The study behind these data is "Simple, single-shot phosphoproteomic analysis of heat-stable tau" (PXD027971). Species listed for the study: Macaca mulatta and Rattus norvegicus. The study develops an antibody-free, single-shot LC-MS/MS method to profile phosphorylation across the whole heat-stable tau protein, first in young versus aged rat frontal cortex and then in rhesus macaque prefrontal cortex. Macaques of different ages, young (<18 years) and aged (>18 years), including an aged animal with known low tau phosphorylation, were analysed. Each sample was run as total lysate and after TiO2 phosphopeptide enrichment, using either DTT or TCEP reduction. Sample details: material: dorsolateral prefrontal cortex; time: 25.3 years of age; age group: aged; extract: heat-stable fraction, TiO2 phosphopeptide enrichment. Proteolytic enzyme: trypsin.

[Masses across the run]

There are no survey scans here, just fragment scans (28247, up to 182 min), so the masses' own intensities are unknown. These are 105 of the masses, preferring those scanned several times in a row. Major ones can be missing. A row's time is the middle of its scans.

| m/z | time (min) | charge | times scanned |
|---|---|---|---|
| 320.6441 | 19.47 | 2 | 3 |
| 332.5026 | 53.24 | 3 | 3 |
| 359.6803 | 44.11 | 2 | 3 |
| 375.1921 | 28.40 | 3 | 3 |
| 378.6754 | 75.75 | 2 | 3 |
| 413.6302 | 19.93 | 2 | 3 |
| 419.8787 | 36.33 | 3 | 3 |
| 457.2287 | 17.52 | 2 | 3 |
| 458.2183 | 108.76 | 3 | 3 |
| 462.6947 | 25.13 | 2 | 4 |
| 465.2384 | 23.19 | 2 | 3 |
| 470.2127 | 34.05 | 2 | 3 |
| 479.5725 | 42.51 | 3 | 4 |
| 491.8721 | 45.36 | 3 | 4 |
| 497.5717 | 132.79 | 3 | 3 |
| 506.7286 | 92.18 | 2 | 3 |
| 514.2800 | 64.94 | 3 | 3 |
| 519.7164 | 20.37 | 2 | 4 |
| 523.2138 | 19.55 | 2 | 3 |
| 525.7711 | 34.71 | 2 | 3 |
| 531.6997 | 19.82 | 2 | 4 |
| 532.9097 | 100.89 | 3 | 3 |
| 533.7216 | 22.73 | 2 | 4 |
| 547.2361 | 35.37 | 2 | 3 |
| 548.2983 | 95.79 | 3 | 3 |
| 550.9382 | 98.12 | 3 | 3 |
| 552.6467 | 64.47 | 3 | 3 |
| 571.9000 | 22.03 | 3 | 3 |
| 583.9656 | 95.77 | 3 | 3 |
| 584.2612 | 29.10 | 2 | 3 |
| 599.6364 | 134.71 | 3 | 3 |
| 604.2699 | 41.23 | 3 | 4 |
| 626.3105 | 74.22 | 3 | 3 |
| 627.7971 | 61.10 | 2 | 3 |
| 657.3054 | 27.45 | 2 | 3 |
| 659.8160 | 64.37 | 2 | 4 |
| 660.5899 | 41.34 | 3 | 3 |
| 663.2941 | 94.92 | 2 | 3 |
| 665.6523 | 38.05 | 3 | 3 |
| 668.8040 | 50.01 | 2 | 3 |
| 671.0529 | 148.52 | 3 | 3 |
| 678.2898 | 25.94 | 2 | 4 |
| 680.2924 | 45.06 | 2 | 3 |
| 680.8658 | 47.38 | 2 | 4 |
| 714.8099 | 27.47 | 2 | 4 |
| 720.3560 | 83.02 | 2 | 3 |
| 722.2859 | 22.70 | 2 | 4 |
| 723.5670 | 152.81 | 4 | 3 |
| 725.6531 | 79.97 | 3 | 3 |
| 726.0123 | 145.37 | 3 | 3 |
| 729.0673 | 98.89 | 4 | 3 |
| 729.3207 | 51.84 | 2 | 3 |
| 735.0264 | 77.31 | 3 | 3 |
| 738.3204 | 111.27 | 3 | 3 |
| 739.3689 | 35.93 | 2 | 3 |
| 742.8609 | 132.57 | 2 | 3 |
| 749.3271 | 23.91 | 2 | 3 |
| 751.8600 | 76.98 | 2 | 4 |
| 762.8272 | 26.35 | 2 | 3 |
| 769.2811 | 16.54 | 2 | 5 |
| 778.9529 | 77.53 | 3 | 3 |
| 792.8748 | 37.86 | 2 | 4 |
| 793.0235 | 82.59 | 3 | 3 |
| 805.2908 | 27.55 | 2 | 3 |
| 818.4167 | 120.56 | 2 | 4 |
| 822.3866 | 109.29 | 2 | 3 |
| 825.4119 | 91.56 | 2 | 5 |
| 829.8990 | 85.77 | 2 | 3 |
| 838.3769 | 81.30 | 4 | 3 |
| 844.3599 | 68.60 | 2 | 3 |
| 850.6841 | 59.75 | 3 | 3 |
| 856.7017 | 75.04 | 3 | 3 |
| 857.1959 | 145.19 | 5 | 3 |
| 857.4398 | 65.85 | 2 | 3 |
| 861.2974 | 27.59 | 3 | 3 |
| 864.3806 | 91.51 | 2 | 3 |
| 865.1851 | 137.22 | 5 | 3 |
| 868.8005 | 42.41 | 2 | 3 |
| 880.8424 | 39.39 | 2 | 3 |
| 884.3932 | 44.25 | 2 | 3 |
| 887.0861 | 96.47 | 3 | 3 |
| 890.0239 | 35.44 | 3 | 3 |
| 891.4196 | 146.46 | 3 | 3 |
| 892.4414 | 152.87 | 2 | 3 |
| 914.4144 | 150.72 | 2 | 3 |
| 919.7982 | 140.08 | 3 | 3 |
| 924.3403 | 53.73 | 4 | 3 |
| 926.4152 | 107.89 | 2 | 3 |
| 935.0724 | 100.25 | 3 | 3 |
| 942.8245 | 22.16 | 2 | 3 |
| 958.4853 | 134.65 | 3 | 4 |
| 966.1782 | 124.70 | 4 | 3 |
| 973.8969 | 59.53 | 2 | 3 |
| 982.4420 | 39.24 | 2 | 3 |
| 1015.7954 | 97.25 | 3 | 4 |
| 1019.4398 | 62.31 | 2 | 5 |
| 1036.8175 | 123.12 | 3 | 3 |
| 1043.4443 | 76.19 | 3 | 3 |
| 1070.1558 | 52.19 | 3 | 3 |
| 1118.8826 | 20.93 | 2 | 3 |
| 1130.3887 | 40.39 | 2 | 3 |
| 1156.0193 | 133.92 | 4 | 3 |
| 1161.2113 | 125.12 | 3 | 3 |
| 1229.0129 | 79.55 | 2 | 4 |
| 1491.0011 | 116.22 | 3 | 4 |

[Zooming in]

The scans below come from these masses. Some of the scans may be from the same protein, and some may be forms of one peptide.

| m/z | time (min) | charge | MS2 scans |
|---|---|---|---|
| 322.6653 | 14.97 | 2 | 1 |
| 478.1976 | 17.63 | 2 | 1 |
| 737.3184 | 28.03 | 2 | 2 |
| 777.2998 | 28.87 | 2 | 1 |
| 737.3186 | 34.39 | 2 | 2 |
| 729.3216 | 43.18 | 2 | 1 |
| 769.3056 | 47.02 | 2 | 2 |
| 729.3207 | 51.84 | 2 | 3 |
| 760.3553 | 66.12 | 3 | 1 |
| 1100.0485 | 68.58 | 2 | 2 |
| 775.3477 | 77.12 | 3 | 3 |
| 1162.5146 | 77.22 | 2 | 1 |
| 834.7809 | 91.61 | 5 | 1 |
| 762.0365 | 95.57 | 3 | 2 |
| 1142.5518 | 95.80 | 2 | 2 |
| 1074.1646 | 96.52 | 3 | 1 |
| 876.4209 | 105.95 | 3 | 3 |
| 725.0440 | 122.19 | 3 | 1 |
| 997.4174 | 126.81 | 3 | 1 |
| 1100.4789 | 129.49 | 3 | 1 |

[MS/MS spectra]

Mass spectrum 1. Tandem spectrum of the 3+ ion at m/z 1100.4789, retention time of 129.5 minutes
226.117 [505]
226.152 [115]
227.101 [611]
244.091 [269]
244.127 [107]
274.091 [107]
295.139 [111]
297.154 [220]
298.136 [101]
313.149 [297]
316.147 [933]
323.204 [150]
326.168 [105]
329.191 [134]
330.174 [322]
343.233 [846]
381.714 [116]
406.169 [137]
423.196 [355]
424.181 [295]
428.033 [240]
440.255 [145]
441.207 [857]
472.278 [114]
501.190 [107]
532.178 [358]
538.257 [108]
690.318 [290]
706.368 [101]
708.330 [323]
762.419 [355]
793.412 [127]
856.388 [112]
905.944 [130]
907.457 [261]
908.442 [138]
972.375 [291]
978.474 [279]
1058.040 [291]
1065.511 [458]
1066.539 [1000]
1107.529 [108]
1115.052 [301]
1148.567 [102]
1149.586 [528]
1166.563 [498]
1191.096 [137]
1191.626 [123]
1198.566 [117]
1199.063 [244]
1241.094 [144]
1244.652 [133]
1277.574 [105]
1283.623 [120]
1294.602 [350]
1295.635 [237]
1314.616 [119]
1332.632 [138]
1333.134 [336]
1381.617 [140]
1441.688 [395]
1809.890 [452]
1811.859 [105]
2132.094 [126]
Peaks accounted for:
226.117 b3-H2O
226.152 internal PK
227.101 internal EP
244.127 b3
313.149 b4-H3PO4
323.204 internal PPK
326.168 internal EPV
343.233 y3
441.207 b5-H3PO4
472.278 y4
538.257 b6-H3PO4
706.368 y6
793.412 y7
907.457 y8
978.474 y9
1058.040 y20-NH3++
1065.511 y10
1066.539 y20++
1148.567 y11-H2O
1149.586 y22-H3PO4++
1166.563 y11
1198.566 y22++
1199.063 y22++ 13C
1277.574 y12-NH3
1283.623 y24-H3PO4++
1294.602 y12
1441.688 y13
1809.890 y17
2132.094 y20
Likeliest peptide: GSVS(ph)QPST(ph)PS(ph)PPKPTGIFQTSANSSFEPVK, low, 60%; alternatively GSVS(ph)QPS(ph)TPS(ph)PPKPTGIFQTSANSSFEPVK, very low, 25%; alternatively GS(ph)VSQPST(ph)PS(ph)PPKPTGIFQTSANSSFEPVK, very low, 10%
These differ only in where the modification sits.

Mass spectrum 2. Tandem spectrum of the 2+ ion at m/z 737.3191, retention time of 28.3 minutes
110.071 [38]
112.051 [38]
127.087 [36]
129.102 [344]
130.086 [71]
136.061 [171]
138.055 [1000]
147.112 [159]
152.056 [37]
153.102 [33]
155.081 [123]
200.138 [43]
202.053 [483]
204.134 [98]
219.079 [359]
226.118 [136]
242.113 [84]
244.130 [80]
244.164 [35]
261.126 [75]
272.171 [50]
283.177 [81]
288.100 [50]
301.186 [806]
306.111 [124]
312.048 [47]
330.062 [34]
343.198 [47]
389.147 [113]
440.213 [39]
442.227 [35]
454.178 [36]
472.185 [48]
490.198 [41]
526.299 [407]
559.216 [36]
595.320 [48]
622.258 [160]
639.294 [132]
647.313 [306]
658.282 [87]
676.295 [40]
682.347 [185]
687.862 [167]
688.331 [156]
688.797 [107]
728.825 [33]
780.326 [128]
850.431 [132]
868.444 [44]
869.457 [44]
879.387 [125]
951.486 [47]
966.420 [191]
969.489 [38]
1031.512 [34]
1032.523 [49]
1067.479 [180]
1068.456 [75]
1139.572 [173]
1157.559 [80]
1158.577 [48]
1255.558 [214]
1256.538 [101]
Peaks accounted for:
129.102 y1-H2O
130.086 y1-NH3
147.112 y1
155.081 b2-CH4SO
204.134 y2
219.079 b2
226.118 internal PQ
242.113 b3-CH4SO
283.177 y3-H2O
288.100 b3-H2O
301.186 y3
306.111 b3
389.147 b4-H2O
490.198 b5-H2O
526.299 y5
595.320 y6-H3PO4
676.295 b7-H2O
682.347 y7-H3PO4
688.331 precursor-H3PO4++
780.326 y7
868.444 y9-H3PO4
879.387 y8
966.420 y9
969.489 y10-H3PO4
1067.479 y10
1255.558 y12
Likeliest peptide: AM(ox)STTSVSS(ph)PQPGK, fairly high, 95%

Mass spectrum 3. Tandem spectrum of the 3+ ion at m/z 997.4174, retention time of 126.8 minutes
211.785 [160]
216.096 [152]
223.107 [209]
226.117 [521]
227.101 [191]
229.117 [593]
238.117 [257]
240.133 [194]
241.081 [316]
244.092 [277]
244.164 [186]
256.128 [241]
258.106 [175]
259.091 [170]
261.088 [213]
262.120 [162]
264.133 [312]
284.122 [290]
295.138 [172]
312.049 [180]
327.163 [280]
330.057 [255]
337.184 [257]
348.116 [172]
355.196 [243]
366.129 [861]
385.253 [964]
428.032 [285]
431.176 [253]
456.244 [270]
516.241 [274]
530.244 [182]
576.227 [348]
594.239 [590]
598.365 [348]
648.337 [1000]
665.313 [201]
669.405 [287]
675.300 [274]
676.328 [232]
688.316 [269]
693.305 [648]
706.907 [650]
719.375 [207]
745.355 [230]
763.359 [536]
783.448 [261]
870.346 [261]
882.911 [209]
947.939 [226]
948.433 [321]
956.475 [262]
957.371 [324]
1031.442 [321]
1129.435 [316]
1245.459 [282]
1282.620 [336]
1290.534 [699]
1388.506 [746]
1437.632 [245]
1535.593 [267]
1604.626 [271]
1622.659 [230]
Peaks accounted for:
223.107 a2
238.117 internal PAS-H2O
256.128 internal PAS
348.116 b3-H2O
355.196 internal VPAS
366.129 b3
385.253 y3
431.176 internal SDVE
456.244 internal PASVT
516.241 y10-H3PO4++
576.227 b5-H2O
594.239 b5
665.313 a6
675.300 b6-H2O
693.305 b6
870.346 y7
948.433 b9
957.371 y8
1031.442 y10-H3PO4
1129.435 y10
1290.534 y13-H3PO4
1388.506 y13
1437.632 b14-H2O
1535.593 y14
1604.626 y15-H2O
Likeliest peptide: YSDVEVPASVTGYSFGSDGDSGTC(cam)S(ph)PLR, medium, 80%; alternatively YSDVEVPASVTGYSFGSDGDSGT(ph)C(cam)SPLR, very low, 5%
These differ only in where the modification sits.

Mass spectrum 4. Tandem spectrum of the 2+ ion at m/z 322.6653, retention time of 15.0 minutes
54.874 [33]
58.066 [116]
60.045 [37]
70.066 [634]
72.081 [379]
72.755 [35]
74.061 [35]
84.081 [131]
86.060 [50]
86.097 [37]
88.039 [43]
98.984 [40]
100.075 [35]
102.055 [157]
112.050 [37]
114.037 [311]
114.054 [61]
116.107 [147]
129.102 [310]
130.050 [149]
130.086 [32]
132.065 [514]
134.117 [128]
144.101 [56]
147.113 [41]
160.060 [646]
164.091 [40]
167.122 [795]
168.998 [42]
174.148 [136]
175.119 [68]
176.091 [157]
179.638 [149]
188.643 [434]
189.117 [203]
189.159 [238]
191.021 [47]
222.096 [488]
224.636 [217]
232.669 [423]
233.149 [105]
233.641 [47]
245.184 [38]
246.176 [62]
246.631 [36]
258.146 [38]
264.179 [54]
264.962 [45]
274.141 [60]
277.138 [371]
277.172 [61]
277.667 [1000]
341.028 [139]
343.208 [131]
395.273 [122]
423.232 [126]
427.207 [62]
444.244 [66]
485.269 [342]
Peaks accounted for: nothing assigned
Likeliest peptide: no confident match

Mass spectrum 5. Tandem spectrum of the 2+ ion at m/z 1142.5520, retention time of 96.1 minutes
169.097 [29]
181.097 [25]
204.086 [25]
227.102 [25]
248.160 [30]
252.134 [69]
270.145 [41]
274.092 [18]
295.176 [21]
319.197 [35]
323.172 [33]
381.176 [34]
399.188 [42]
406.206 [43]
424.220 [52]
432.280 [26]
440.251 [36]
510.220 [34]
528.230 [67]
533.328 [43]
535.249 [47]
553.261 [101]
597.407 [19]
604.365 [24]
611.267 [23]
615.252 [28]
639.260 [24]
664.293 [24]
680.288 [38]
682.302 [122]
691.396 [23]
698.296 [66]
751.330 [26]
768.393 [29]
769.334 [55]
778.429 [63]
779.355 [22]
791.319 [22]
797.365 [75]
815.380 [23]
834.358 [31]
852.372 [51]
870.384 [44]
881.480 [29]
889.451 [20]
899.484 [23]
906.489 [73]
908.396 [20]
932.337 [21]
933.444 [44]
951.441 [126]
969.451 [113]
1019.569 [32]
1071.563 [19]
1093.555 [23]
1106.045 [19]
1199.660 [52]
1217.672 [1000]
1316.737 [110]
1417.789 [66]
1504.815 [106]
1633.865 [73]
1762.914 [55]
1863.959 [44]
Peaks accounted for:
169.097 internal PA
248.160 y2
252.134 b3-H3PO4
270.145 internal PAT
319.197 y3
323.172 b4-H3PO4
399.188 internal PATE
424.220 b5-H3PO4
432.280 y4
440.251 internal PTIQ
528.230 internal PATEE
533.328 y5
553.261 b6-H3PO4
604.365 y6
682.302 b7-H3PO4
691.396 y7
769.334 b8-H3PO4
778.429 y8
870.384 b9-H3PO4
906.489 y9
969.451 b10-H3PO4
1019.569 y10
1093.555 precursor-H3PO4++
1199.660 y12-H2O
1217.672 y12
1316.737 y13
1417.789 y14
1504.815 y15
1633.865 y16
1762.914 y17
1863.959 y18
Likeliest peptide: AT(ph)PATEESTVPTIQSSATLATK, fairly high, 90%; alternatively ATPAT(ph)EESTVPTIQSSATLATK, very low, 5%
These differ only in where the modification sits.

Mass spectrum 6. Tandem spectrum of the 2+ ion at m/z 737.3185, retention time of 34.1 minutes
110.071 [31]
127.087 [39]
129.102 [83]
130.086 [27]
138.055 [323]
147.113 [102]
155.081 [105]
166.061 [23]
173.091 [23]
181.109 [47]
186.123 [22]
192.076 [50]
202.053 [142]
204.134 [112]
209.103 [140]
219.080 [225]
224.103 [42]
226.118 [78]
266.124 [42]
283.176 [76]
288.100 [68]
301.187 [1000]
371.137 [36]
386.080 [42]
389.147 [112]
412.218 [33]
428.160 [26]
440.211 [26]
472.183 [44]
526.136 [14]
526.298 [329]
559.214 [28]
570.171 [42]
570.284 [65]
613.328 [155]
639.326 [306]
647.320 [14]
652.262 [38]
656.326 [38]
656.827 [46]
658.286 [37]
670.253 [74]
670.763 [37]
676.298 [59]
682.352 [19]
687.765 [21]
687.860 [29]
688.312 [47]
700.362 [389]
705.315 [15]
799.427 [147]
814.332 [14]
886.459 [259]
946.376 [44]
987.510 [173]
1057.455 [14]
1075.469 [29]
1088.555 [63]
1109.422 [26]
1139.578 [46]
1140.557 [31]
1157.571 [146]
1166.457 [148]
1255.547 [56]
Same precursor as scan 2, but 6 min later. A modification may sit on another residue here, which would move the fragments between the two sites. The peaks in common include scan 2's b2, y1, y2, y3, y5 and y12.
Peaks accounted for:
129.102 y1-H2O
130.086 y1-NH3
147.113 y1
155.081 b2-CH4SO
186.123 y2-H2O
204.134 y2
219.080 b2
226.118 internal PQ
283.176 y3-H2O
288.100 b3-H3PO4
301.187 y3
386.080 b3
389.147 b4-H3PO4
412.218 y4-NH3
526.298 y5
613.328 y6
676.298 b7-H3PO4
682.352 y7-H2O
700.362 y7
705.315 precursor-CH4SO++
799.427 y8
886.459 y9
987.510 y10
1075.469 b11-H3PO4
1088.555 y11
1157.571 y12-H3PO4
1255.547 y12
Likeliest peptide: AM(ox)S(ph)TTSVSSPQPGK, high, 99%

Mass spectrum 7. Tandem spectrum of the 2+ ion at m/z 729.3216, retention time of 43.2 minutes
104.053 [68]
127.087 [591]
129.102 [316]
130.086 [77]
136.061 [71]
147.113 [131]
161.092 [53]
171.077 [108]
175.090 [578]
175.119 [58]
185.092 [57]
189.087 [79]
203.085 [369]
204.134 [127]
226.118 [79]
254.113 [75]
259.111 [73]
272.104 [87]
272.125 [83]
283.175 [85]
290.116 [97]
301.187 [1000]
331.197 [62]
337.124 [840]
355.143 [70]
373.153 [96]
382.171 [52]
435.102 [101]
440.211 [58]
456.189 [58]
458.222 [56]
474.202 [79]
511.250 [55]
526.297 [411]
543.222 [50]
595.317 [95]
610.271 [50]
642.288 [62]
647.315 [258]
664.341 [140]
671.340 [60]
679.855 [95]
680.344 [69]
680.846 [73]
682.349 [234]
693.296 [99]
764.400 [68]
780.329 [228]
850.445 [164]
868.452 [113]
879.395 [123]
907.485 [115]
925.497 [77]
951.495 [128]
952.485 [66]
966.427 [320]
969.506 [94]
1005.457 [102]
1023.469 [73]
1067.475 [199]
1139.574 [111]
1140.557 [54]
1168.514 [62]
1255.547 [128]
Against scan 6, this peptide measures about 15.99 Da lighter. Recurring here: that scan's y1, y2, y3, y5 and y12. Moved by the same mass: scan 6's b2 to 203.085.
Peaks accounted for:
104.053 M immonium
129.102 y1-H2O
130.086 y1-NH3
147.113 y1
161.092 internal ST-CO
171.077 internal ST-H2O
175.090 a2
189.087 internal ST
203.085 b2
204.134 y2
226.118 internal PQ
272.104 b3-H2O
283.175 y3-H2O
290.116 b3
301.187 y3
373.153 b4-H2O
474.202 b5-H2O
526.297 y5
595.317 y6-H3PO4
682.349 y7-H3PO4
693.296 y6
780.329 y7
868.452 y9-H3PO4
879.395 y8
966.427 y9
969.506 y10-H3PO4
1067.475 y10
1168.514 y11
1255.547 y12
Likeliest peptide: AMSTTSVSS(ph)PQPGK, high, 98%

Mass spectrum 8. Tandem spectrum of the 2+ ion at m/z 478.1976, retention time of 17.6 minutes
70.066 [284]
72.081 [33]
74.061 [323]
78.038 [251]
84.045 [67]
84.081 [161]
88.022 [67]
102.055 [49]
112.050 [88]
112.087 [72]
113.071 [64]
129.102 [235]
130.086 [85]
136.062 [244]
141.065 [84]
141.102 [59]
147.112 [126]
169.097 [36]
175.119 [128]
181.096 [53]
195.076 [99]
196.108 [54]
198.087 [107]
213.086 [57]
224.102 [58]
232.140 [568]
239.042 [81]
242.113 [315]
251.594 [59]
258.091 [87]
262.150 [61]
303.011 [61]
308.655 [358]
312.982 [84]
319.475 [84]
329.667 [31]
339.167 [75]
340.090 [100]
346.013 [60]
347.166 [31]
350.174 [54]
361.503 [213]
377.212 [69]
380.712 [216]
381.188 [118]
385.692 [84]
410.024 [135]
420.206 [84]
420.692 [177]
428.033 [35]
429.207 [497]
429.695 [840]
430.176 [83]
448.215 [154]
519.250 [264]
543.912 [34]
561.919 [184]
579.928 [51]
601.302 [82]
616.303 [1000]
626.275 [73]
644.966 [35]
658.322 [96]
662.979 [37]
Peaks accounted for:
70.066 P immonium
74.061 T immonium
112.087 R-NH3 immonium
141.065 b2-H2O
141.102 internal PA-CO
169.097 internal PA
175.119 y1
232.140 y2
242.113 b3-H3PO4
308.655 y6++
339.167 b4-H3PO4
340.090 b3
347.166 y3
350.174 y7-H3PO4++
385.692 y8-H3PO4++
429.207 precursor-H3PO4++
448.215 y4
519.250 y5
616.303 y6
626.275 b7-H3PO4
Likeliest peptide: SAT(ph)PATDGR, low, 55%; alternatively S(ph)ATPATDGR, low, 45%
These differ only in where the modification sits.

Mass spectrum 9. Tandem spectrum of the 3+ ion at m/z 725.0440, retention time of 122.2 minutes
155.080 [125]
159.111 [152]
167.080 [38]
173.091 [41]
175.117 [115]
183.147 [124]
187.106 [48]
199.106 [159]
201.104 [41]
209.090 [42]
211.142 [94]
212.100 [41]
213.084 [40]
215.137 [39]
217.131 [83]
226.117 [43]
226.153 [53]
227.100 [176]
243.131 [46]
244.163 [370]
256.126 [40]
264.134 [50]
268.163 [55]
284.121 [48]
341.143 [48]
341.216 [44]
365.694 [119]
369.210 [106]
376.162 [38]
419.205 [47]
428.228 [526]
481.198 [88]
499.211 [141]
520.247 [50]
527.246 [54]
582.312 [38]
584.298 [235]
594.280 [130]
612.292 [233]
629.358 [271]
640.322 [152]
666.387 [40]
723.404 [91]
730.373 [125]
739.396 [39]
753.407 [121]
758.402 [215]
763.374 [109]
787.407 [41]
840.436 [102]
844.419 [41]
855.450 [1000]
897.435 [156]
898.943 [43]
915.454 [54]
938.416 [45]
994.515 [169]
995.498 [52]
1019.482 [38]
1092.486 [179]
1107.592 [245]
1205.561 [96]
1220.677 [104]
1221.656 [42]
Peaks accounted for:
155.080 internal PG
159.111 a2
183.147 internal LP-CO
187.106 b2
199.106 internal EP-CO
209.090 internal EP-H2O
211.142 internal LP
226.153 y2-H2O
227.100 internal EP
244.163 y2
256.126 b3-H3PO4
268.163 internal PGL
284.121 internal EPG
341.143 internal PEGG
369.210 b4-H3PO4
428.228 y9++
499.211 internal PEGGSA
594.280 b11-H2O++
629.358 y7
758.402 y8
840.436 b8-H3PO4
855.450 y9
938.416 b8
994.515 b10-H3PO4
1092.486 b10
1107.592 b11-H3PO4
1205.561 b11
1220.677 b12-H3PO4
Likeliest peptide: SVS(ph)LVKDEPGLLPEGGSALPK, fairly high, 90%; alternatively S(ph)VSLVKDEPGLLPEGGSALPK, very low, 10%
These differ only in where the modification sits.

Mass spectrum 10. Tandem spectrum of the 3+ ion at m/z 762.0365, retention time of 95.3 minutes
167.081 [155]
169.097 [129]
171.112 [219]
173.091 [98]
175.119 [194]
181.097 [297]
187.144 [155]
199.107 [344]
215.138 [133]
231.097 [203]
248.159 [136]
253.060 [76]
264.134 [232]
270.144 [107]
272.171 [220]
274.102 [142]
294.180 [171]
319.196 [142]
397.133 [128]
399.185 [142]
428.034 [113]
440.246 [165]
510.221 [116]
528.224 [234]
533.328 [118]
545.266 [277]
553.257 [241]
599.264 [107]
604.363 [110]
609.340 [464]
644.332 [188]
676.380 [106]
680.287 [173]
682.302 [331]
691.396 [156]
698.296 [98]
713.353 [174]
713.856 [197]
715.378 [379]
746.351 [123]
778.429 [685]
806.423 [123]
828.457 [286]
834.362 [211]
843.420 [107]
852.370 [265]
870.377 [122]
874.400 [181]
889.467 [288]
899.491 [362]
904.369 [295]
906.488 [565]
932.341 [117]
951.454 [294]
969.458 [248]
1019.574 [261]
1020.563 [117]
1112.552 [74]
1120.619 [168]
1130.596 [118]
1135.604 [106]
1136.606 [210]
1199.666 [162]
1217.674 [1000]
Same neutral mass as scan 5, in a different charge state. A modification may sit on another residue here, which would move the fragments between the two sites. The peaks in common include that scan's y3, y5, y6, y7, y8, y9, y10 and y12.
Peaks accounted for:
173.091 b2
248.159 y2
270.144 b3
319.196 y3
533.328 y5
553.257 b6-H3PO4
604.363 y6
609.340 y12++
682.302 b7-H3PO4
691.396 y7
778.429 y8
870.377 b9-H3PO4
889.467 y9-NH3
906.488 y9
969.458 b10-H3PO4
1019.574 y10
1120.619 y11
1199.666 y12-H2O
1217.674 y12
Likeliest peptide: ATPAT(ph)EESTVPTIQSSATLATK, low, 60%; alternatively ATPATEES(ph)TVPTIQSSATLATK, very low, 20%; alternatively ATPATEEST(ph)VPTIQSSATLATK, very low, 10%; alternatively AT(ph)PATEESTVPTIQSSATLATK, very low, 5%
These differ only in where the modification sits.

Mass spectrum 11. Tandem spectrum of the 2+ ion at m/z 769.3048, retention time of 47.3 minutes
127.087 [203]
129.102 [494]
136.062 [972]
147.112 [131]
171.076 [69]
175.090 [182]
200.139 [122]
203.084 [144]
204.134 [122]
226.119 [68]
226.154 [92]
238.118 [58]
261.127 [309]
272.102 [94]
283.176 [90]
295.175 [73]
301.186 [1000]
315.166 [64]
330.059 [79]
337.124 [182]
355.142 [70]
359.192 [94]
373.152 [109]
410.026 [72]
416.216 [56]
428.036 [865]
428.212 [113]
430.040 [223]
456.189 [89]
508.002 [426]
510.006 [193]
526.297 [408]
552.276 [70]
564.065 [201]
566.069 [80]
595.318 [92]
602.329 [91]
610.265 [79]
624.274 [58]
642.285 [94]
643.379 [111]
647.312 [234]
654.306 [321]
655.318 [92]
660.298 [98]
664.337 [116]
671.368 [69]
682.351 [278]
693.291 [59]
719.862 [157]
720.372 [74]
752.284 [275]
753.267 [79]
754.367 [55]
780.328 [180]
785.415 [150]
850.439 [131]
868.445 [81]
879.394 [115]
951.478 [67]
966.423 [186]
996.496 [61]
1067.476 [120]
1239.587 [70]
Relative to scan 7, this peptide measures about 79.97 Da heavier. Shared peaks include that scan's y2, y3, y5, y6, y7, y8, y9 and y10.
Peaks accounted for:
129.102 y1-H2O
147.112 y1
175.090 a2
203.084 b2
204.134 y2
272.102 b3-H3PO4
283.176 y3-H2O
301.186 y3
373.152 b4-H3PO4
526.297 y5
595.318 y6-H3PO4
660.298 b7-H3PO4
682.351 y7-H3PO4
693.291 y6
780.328 y7
868.445 y9-H3PO4
879.394 y8
966.423 y9
1067.476 y10
Likeliest peptide: AMS(ph)TTSVSS(ph)PQPGK, medium, 80%; alternatively AMST(ph)TSVSS(ph)PQPGK, very low, 15%
These differ only in where the modification sits.

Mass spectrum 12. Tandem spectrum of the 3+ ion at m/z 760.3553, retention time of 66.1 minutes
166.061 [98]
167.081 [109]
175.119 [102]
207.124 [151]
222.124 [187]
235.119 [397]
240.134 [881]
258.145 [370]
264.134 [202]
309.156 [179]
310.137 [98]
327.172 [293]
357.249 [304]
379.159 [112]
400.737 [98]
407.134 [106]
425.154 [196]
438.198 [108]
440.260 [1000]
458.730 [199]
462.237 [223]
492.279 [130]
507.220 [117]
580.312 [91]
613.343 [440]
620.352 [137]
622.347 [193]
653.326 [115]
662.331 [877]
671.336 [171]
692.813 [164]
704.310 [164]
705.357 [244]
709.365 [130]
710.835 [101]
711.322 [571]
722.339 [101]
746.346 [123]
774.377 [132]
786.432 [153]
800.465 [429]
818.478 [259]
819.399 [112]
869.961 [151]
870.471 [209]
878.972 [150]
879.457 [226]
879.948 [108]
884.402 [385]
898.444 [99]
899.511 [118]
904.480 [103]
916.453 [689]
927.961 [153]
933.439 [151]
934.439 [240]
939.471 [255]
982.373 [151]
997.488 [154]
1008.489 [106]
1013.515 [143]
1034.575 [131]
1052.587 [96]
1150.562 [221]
Peaks accounted for:
240.134 b2-H2O
258.145 b2
310.137 internal PPD
357.249 y3
407.134 b3-H2O
438.198 internal PPDQ
458.730 y8++
709.365 y13++
818.478 y8-H3PO4
819.399 y7
878.972 y17-H3PO4++
898.444 y8-H2O
916.453 y8
927.961 y17++
1052.587 y10-H3PO4
1150.562 y10
Likeliest peptide: EKS(ph)PPDQPAVPHPPPST(ph)PIK, low, 60%; alternatively EKS(ph)PPDQPAVPHPPPS(ph)TPIK, very low, 30%
These differ only in where the modification sits.

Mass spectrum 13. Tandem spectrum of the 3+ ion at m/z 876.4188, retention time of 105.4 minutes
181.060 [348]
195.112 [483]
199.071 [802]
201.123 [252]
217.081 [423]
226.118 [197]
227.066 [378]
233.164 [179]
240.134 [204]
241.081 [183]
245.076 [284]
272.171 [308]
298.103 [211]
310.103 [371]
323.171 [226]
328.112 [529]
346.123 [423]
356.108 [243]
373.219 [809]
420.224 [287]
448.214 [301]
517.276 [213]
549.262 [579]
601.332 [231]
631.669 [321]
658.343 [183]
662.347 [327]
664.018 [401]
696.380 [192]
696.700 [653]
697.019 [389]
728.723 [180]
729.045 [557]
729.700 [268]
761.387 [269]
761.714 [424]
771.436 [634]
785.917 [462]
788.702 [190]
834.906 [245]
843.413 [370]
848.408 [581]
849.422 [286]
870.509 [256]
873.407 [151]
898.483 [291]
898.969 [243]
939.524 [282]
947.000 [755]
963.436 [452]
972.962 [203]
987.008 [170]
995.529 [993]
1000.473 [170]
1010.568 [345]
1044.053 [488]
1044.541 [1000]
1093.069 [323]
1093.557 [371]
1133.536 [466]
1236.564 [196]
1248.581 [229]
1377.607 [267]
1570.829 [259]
Peaks accounted for:
199.071 b2-H2O
217.081 b2
272.171 y2
323.171 internal PPQ
328.112 b3-H2O
346.123 b3
373.219 y3
420.224 internal PPPQ
517.276 internal PPPPQ
601.332 y5
761.387 y21+++
761.714 y21+++ 13C
771.436 y7
785.917 y15-H3PO4++
834.906 y15++
870.509 y8
898.483 y17-H3PO4++
939.524 y9-H3PO4
947.000 y18-H3PO4++
995.529 y19-H3PO4++
1010.568 y10-H3PO4
1044.053 y20-H3PO4++
1570.829 y15-H3PO4
Likeliest peptide: (ac)-SSEPPPPPQPPTHQAS(ph)VGLLDTPR, high, 99%

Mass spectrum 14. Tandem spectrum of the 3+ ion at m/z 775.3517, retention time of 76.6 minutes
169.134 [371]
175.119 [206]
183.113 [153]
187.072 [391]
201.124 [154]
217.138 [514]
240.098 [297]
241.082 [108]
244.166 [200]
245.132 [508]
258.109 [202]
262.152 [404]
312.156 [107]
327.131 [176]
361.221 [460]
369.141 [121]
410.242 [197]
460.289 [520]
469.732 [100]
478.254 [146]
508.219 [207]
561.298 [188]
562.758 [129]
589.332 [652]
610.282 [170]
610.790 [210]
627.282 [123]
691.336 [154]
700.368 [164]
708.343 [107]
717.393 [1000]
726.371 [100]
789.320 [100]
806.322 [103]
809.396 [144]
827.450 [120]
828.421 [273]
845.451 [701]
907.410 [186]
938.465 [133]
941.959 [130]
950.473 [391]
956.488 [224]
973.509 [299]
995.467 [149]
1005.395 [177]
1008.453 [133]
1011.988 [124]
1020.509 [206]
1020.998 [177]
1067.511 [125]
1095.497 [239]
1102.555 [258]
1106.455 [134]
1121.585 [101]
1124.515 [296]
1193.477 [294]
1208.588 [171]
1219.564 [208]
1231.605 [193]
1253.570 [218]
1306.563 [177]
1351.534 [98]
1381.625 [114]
Peaks accounted for:
175.119 y1
187.072 b2
240.098 b3-H2O
258.109 b3
262.152 y2
327.131 b4-H3PO4
361.221 y3
460.289 y4
478.254 y8-H2O++
562.758 b10-H3PO4++
589.332 y5
627.282 b11-H3PO4++
700.368 y6-NH3
708.343 b7-H3PO4
717.393 y6
806.322 b7
809.396 b8-H3PO4
828.421 y7-NH3
845.451 y7
941.959 y15-NH3++
950.473 y15++
956.488 y8-NH3
973.509 y8
995.467 b9-H3PO4
1020.509 y17-H3PO4++
1102.555 y9
1124.515 b10-H3PO4
1231.605 y10
1253.570 b11-H3PO4
1351.534 b11
1381.625 b12-H3PO4
Likeliest peptide: GEAS(ph)PQRTWEEQQQEVVSR, high, 99%

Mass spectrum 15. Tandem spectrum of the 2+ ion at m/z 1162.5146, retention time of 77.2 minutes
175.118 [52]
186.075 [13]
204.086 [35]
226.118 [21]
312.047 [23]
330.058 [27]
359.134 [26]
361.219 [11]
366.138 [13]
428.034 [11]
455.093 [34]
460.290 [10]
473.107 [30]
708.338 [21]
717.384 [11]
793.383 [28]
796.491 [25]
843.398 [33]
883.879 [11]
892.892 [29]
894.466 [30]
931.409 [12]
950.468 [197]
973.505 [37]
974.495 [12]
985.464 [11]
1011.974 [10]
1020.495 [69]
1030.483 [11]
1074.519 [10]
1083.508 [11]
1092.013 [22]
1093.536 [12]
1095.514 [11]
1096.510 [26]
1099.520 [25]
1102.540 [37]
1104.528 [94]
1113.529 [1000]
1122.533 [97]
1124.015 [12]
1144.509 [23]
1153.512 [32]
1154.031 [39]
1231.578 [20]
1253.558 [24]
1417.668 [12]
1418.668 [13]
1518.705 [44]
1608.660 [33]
The same neutral mass as scan 14, at another charge. Shared peaks include scan 14's y1, y3, y4, y6, y8, y9, y10 and y15++.
Peaks accounted for:
175.118 y1
226.118 internal PQ
361.219 y3
460.290 y4
708.338 b7-H3PO4
717.384 y6
883.879 b15-H3PO4++
950.468 y15++
973.505 y8
1020.495 y17-H3PO4++
1102.540 y9
1113.529 precursor-H3PO4++
1153.512 precursor-H2O++
1231.578 y10
1253.558 b11-H3PO4
1417.668 y11
1418.668 y11 13C
1518.705 y12
Likeliest peptide: GEAS(ph)PQRTWEEQQQEVVSR, high, 99%

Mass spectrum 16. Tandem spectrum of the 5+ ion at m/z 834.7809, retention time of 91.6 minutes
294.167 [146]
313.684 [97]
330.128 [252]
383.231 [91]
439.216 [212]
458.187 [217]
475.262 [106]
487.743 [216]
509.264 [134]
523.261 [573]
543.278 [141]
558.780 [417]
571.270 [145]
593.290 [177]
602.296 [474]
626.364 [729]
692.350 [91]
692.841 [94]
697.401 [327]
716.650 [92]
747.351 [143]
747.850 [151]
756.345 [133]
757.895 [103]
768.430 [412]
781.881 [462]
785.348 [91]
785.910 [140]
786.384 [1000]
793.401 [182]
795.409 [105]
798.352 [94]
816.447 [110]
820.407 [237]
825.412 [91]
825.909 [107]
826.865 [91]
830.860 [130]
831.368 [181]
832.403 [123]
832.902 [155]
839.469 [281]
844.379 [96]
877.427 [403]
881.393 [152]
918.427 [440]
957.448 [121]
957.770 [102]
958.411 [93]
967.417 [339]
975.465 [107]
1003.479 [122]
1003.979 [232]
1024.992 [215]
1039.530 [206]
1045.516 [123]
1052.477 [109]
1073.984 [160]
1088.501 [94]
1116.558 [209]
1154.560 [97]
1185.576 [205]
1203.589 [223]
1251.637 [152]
Peaks accounted for: nothing assigned
Likeliest peptide: unassigned

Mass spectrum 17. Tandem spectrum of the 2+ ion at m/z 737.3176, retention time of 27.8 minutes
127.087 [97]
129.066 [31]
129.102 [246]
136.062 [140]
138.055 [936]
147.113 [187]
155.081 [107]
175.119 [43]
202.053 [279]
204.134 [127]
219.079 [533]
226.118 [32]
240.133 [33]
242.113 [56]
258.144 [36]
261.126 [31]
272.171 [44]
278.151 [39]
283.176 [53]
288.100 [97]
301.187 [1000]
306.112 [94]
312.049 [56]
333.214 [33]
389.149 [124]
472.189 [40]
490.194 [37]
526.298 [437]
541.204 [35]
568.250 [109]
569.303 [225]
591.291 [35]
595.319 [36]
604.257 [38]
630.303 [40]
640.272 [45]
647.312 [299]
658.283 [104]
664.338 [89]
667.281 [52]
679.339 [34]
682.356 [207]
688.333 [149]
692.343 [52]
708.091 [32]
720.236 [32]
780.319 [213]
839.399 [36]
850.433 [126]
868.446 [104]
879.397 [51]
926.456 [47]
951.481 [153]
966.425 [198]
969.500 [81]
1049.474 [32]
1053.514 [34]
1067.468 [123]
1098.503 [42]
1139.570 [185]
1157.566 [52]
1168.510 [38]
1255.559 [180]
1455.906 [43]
Same precursor as scan 6, but 6 min earlier. A modification may sit on another residue here, which would move the fragments between the two sites. Shared peaks include scan 6's b2, y1, y2, y3, y5 and y12.
Peaks accounted for:
129.102 y1-H2O
147.113 y1
155.081 b2-CH4SO
204.134 y2
219.079 b2
226.118 internal PQ
242.113 b3-CH4SO
283.176 y3-H2O
288.100 b3-H2O
301.187 y3
306.112 b3
389.149 b4-H2O
490.194 b5-H2O
526.298 y5
595.319 y6-H3PO4
682.356 y7-H3PO4
688.333 precursor-H3PO4++
780.319 y7
868.446 y9-H3PO4
879.397 y8
966.425 y9
969.500 y10-H3PO4
1049.474 y10-H2O
1067.468 y10
1157.566 y12-H3PO4
1168.510 y11
1255.559 y12
Likeliest peptide: AM(ox)STTSVSS(ph)PQPGK, fairly high, 85%; alternatively AM(ox)STTSVS(ph)SPQPGK, very low, 10%
These differ only in where the modification sits.

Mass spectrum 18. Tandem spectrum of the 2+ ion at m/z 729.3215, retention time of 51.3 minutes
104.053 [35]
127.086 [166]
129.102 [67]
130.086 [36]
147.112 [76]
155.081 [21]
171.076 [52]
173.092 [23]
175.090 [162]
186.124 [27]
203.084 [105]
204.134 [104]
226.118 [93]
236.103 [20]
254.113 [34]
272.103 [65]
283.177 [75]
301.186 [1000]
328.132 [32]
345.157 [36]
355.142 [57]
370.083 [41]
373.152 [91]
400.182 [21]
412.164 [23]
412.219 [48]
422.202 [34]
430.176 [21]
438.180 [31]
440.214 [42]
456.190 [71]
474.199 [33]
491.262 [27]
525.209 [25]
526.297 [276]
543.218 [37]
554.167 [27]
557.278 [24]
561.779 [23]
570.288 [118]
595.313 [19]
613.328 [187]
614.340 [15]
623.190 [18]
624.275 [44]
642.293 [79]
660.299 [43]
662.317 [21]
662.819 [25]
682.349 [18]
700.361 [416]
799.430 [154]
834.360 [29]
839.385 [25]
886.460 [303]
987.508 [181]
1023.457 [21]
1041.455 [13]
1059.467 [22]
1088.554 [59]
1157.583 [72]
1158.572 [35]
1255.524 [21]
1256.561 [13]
Same precursor as scan 7, but 8 min later. A modification may sit on another residue here, which would move the fragments between the two sites. Shared peaks include scan 7's b2, y1, y2, y3 and y5.
Peaks accounted for:
104.053 M immonium
127.086 internal PG-CO
129.102 y1-H2O
130.086 y1-NH3
147.112 y1
155.081 internal PG
175.090 a2
186.124 y2-H2O
203.084 b2
204.134 y2
226.118 internal PQ
272.103 b3-H3PO4
283.177 y3-H2O
301.186 y3
370.083 b3
373.152 b4-H3PO4
400.182 internal SSPQ
412.219 y4-NH3
474.199 b5-H3PO4
526.297 y5
554.167 b5-H2O
595.313 y6-H2O
613.328 y6
660.299 b7-H3PO4
682.349 y7-H2O
700.361 y7
799.430 y8
834.360 b9-H3PO4
886.460 y9
987.508 y10
1059.467 b11-H3PO4
1088.554 y11
1157.583 y12-H3PO4
Likeliest peptide: AMS(ph)TTSVSSPQPGK, high, 99%

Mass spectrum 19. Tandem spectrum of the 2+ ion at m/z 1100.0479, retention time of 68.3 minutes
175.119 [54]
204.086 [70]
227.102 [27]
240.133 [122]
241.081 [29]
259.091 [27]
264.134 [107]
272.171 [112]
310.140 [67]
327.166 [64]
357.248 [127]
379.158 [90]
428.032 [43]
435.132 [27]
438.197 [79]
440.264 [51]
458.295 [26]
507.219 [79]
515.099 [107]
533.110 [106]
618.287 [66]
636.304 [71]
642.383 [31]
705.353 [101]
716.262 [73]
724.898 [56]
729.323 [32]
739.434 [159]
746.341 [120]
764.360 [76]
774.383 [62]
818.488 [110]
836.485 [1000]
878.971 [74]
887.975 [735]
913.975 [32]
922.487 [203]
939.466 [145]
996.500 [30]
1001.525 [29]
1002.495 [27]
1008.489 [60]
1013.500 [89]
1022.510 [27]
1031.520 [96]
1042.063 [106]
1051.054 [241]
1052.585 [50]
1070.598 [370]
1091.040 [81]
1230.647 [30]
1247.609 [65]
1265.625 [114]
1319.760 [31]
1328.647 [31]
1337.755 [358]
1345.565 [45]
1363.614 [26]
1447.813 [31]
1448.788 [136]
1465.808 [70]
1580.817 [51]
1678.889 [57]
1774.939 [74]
Peaks accounted for:
240.133 b2-H2O
310.140 internal PPD
327.166 b3-H3PO4
357.248 y3
438.197 internal PPDQ
458.295 y4
636.304 b6-H3PO4
642.383 y6
716.262 b6-H2O
724.898 y14-NH3++
739.434 y7
764.360 b7-H3PO4
836.485 y8
878.971 y17-H2O++
887.975 y17++
922.487 y18-H3PO4++
1031.520 b10-H3PO4
1051.054 precursor-H3PO4++
1052.585 y10-H2O
1070.598 y10
1091.040 precursor-H2O++
1265.625 b12-H3PO4
1337.755 y13
1363.614 b12
1447.813 y14-H2O
1448.788 y14-NH3
1465.808 y14
1774.939 y17
Likeliest peptide: EKS(ph)PPDQPAVPHPPPSTPIK, high, 99%

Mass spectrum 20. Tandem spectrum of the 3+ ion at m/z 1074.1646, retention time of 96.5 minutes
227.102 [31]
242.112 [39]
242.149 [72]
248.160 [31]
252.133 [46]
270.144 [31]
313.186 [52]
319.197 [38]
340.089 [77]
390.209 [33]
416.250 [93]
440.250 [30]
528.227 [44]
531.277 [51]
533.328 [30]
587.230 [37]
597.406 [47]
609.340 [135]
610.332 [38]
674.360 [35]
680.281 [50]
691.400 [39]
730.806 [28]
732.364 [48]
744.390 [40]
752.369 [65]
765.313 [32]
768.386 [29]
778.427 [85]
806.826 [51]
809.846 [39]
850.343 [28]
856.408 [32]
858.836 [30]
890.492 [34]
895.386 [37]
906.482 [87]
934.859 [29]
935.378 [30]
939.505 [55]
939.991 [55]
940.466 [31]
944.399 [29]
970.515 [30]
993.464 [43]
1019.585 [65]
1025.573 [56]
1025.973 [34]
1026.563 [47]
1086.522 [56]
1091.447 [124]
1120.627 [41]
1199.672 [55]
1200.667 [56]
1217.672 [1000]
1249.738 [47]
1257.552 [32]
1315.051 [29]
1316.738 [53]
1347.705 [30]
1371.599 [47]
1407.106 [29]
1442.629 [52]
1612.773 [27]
Peaks accounted for:
242.112 b3-H3PO4
242.149 internal IQ
248.160 y2
252.133 internal ATP-H2O
270.144 internal ATP
319.197 y3
340.089 b3
440.250 internal PTIQ
528.227 internal PATEE
533.328 y5
609.340 y12++
691.400 y7
744.390 y15-NH3++
778.427 y8
809.846 b16-H3PO4++
858.836 b16++
906.482 y9
1091.447 b11-H3PO4
1120.627 y11
1199.672 y12-H2O
1200.667 y12-H2O 13C
1217.672 y12
1316.738 y13
1442.629 b28-H2O++
Likeliest peptide: S(ph)ATPATDGRAT(ph)PATEESTVPTIQSSATLATK, low, 40%; alternatively SAT(ph)PATDGRAT(ph)PATEESTVPTIQSSATLATK, very low, 30%; alternatively S(ph)ATPAT(ph)DGRATPATEESTVPTIQSSATLATK, very low, 5%
These differ only in where the modification sits.

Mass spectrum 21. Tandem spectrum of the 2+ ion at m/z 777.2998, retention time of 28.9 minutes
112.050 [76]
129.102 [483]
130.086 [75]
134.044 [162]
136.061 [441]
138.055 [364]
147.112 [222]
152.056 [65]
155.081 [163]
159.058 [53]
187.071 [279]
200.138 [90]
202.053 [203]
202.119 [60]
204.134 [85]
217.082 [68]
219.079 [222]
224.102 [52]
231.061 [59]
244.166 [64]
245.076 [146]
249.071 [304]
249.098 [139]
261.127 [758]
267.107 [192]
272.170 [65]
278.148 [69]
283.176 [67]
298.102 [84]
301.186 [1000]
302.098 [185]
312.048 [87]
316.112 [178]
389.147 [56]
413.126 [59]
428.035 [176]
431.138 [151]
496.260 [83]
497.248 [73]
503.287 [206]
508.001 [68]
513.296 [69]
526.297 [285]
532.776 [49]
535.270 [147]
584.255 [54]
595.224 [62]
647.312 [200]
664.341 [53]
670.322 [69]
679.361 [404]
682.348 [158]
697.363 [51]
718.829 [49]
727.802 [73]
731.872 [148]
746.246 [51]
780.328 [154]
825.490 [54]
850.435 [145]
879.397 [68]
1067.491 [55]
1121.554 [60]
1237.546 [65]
Peaks accounted for:
129.102 y1-H2O
130.086 y1-NH3
147.112 y1
155.081 b2-CH4SO
204.134 y2
219.079 b2
283.176 y3-H2O
301.186 y3
389.147 b4-H3PO4
526.297 y5
682.348 y7-H3PO4
780.328 y7
879.397 y8
1237.546 y12-H3PO4
Likeliest peptide: AM(ox)S(ph)TTSVSS(ph)PQPGK, low, 45%; alternatively AM(ox)ST(ph)TSVSS(ph)PQPGK, very low, 25%; alternatively AM(ox)S(ph)TTSVS(ph)SPQPGK, very low, 10%; alternatively AM(ox)STT(ph)SVSS(ph)PQPGK, very low, 5%
These differ only in where the modification sits.

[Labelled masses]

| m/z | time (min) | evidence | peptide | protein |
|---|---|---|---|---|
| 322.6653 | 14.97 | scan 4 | not assigned | - |
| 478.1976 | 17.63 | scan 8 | SAT(ph)PATDGR (site uncertain) | CAMKV |
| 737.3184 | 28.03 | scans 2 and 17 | AM(ox)STTSVSS(ph)PQPGK | DBNL |
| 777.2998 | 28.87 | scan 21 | AM(ox)S(ph)TTSVSS(ph)PQPGK (site uncertain) | DBNL |
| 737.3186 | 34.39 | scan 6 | AM(ox)S(ph)TTSVSSPQPGK | DBNL |
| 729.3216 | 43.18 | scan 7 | AMSTTSVSS(ph)PQPGK | DBNL |
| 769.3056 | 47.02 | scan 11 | AMS(ph)TTSVSS(ph)PQPGK (site uncertain) | DBNL |
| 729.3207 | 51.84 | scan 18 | AMS(ph)TTSVSSPQPGK | DBNL |
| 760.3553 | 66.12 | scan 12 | EKS(ph)PPDQPAVPHPPPST(ph)PIK (site uncertain) | ADD1 |
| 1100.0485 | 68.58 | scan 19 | EKS(ph)PPDQPAVPHPPPSTPIK | ADD1 |
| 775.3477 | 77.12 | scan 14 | GEAS(ph)PQRTWEEQQQEVVSR | DBNL |
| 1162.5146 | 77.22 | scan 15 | GEAS(ph)PQRTWEEQQQEVVSR | DBNL |
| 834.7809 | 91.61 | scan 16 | not assigned | - |
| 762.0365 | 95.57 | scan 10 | ATPAT(ph)EESTVPTIQSSATLATK (site uncertain) | CAMKV |
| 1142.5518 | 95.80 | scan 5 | AT(ph)PATEESTVPTIQSSATLATK (site uncertain) | CAMKV |
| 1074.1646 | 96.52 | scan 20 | S(ph)ATPATDGRAT(ph)PATEESTVPTIQSSATLATK (only a guess) | CAMKV, if the peptide is right |
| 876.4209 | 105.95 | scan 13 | (ac)-SSEPPPPPQPPTHQAS(ph)VGLLDTPR | CARHSP1 |
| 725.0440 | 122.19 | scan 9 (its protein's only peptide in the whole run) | SVS(ph)LVKDEPGLLPEGGSALPK (site uncertain) | NHSL2 (rests on one peptide) |
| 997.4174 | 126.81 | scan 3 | YSDVEVPASVTGYSFGSDGDSGTC(cam)S(ph)PLR (site uncertain) | ADD1 |
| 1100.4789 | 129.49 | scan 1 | GSVS(ph)QPST(ph)PS(ph)PPKPTGIFQTSANSSFEPVK (site uncertain) | SEC16A |

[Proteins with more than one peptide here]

- Scans 2, 6, 7, 11, 14, 15, 17, 18 and 21: 2 peptides of Drebrin-like protein (DBNL, A0A1D5QWS7). These scans cover residues 229-247 and 268-281 of its 388 residues.
- Scans 3, 12 and 19: 2 peptides of Alpha-adducin (ADD1, G7MFT4). These scans cover residues 407-434 and 629-648 of its 768 residues.
- Scans 5, 8 and 10: 2 peptides of CaM kinase-like vesicle-associated protein (CAMKV, H9FZN0). These scans cover residues 425-455 of its 501 residues. Scan 20 may belong here too.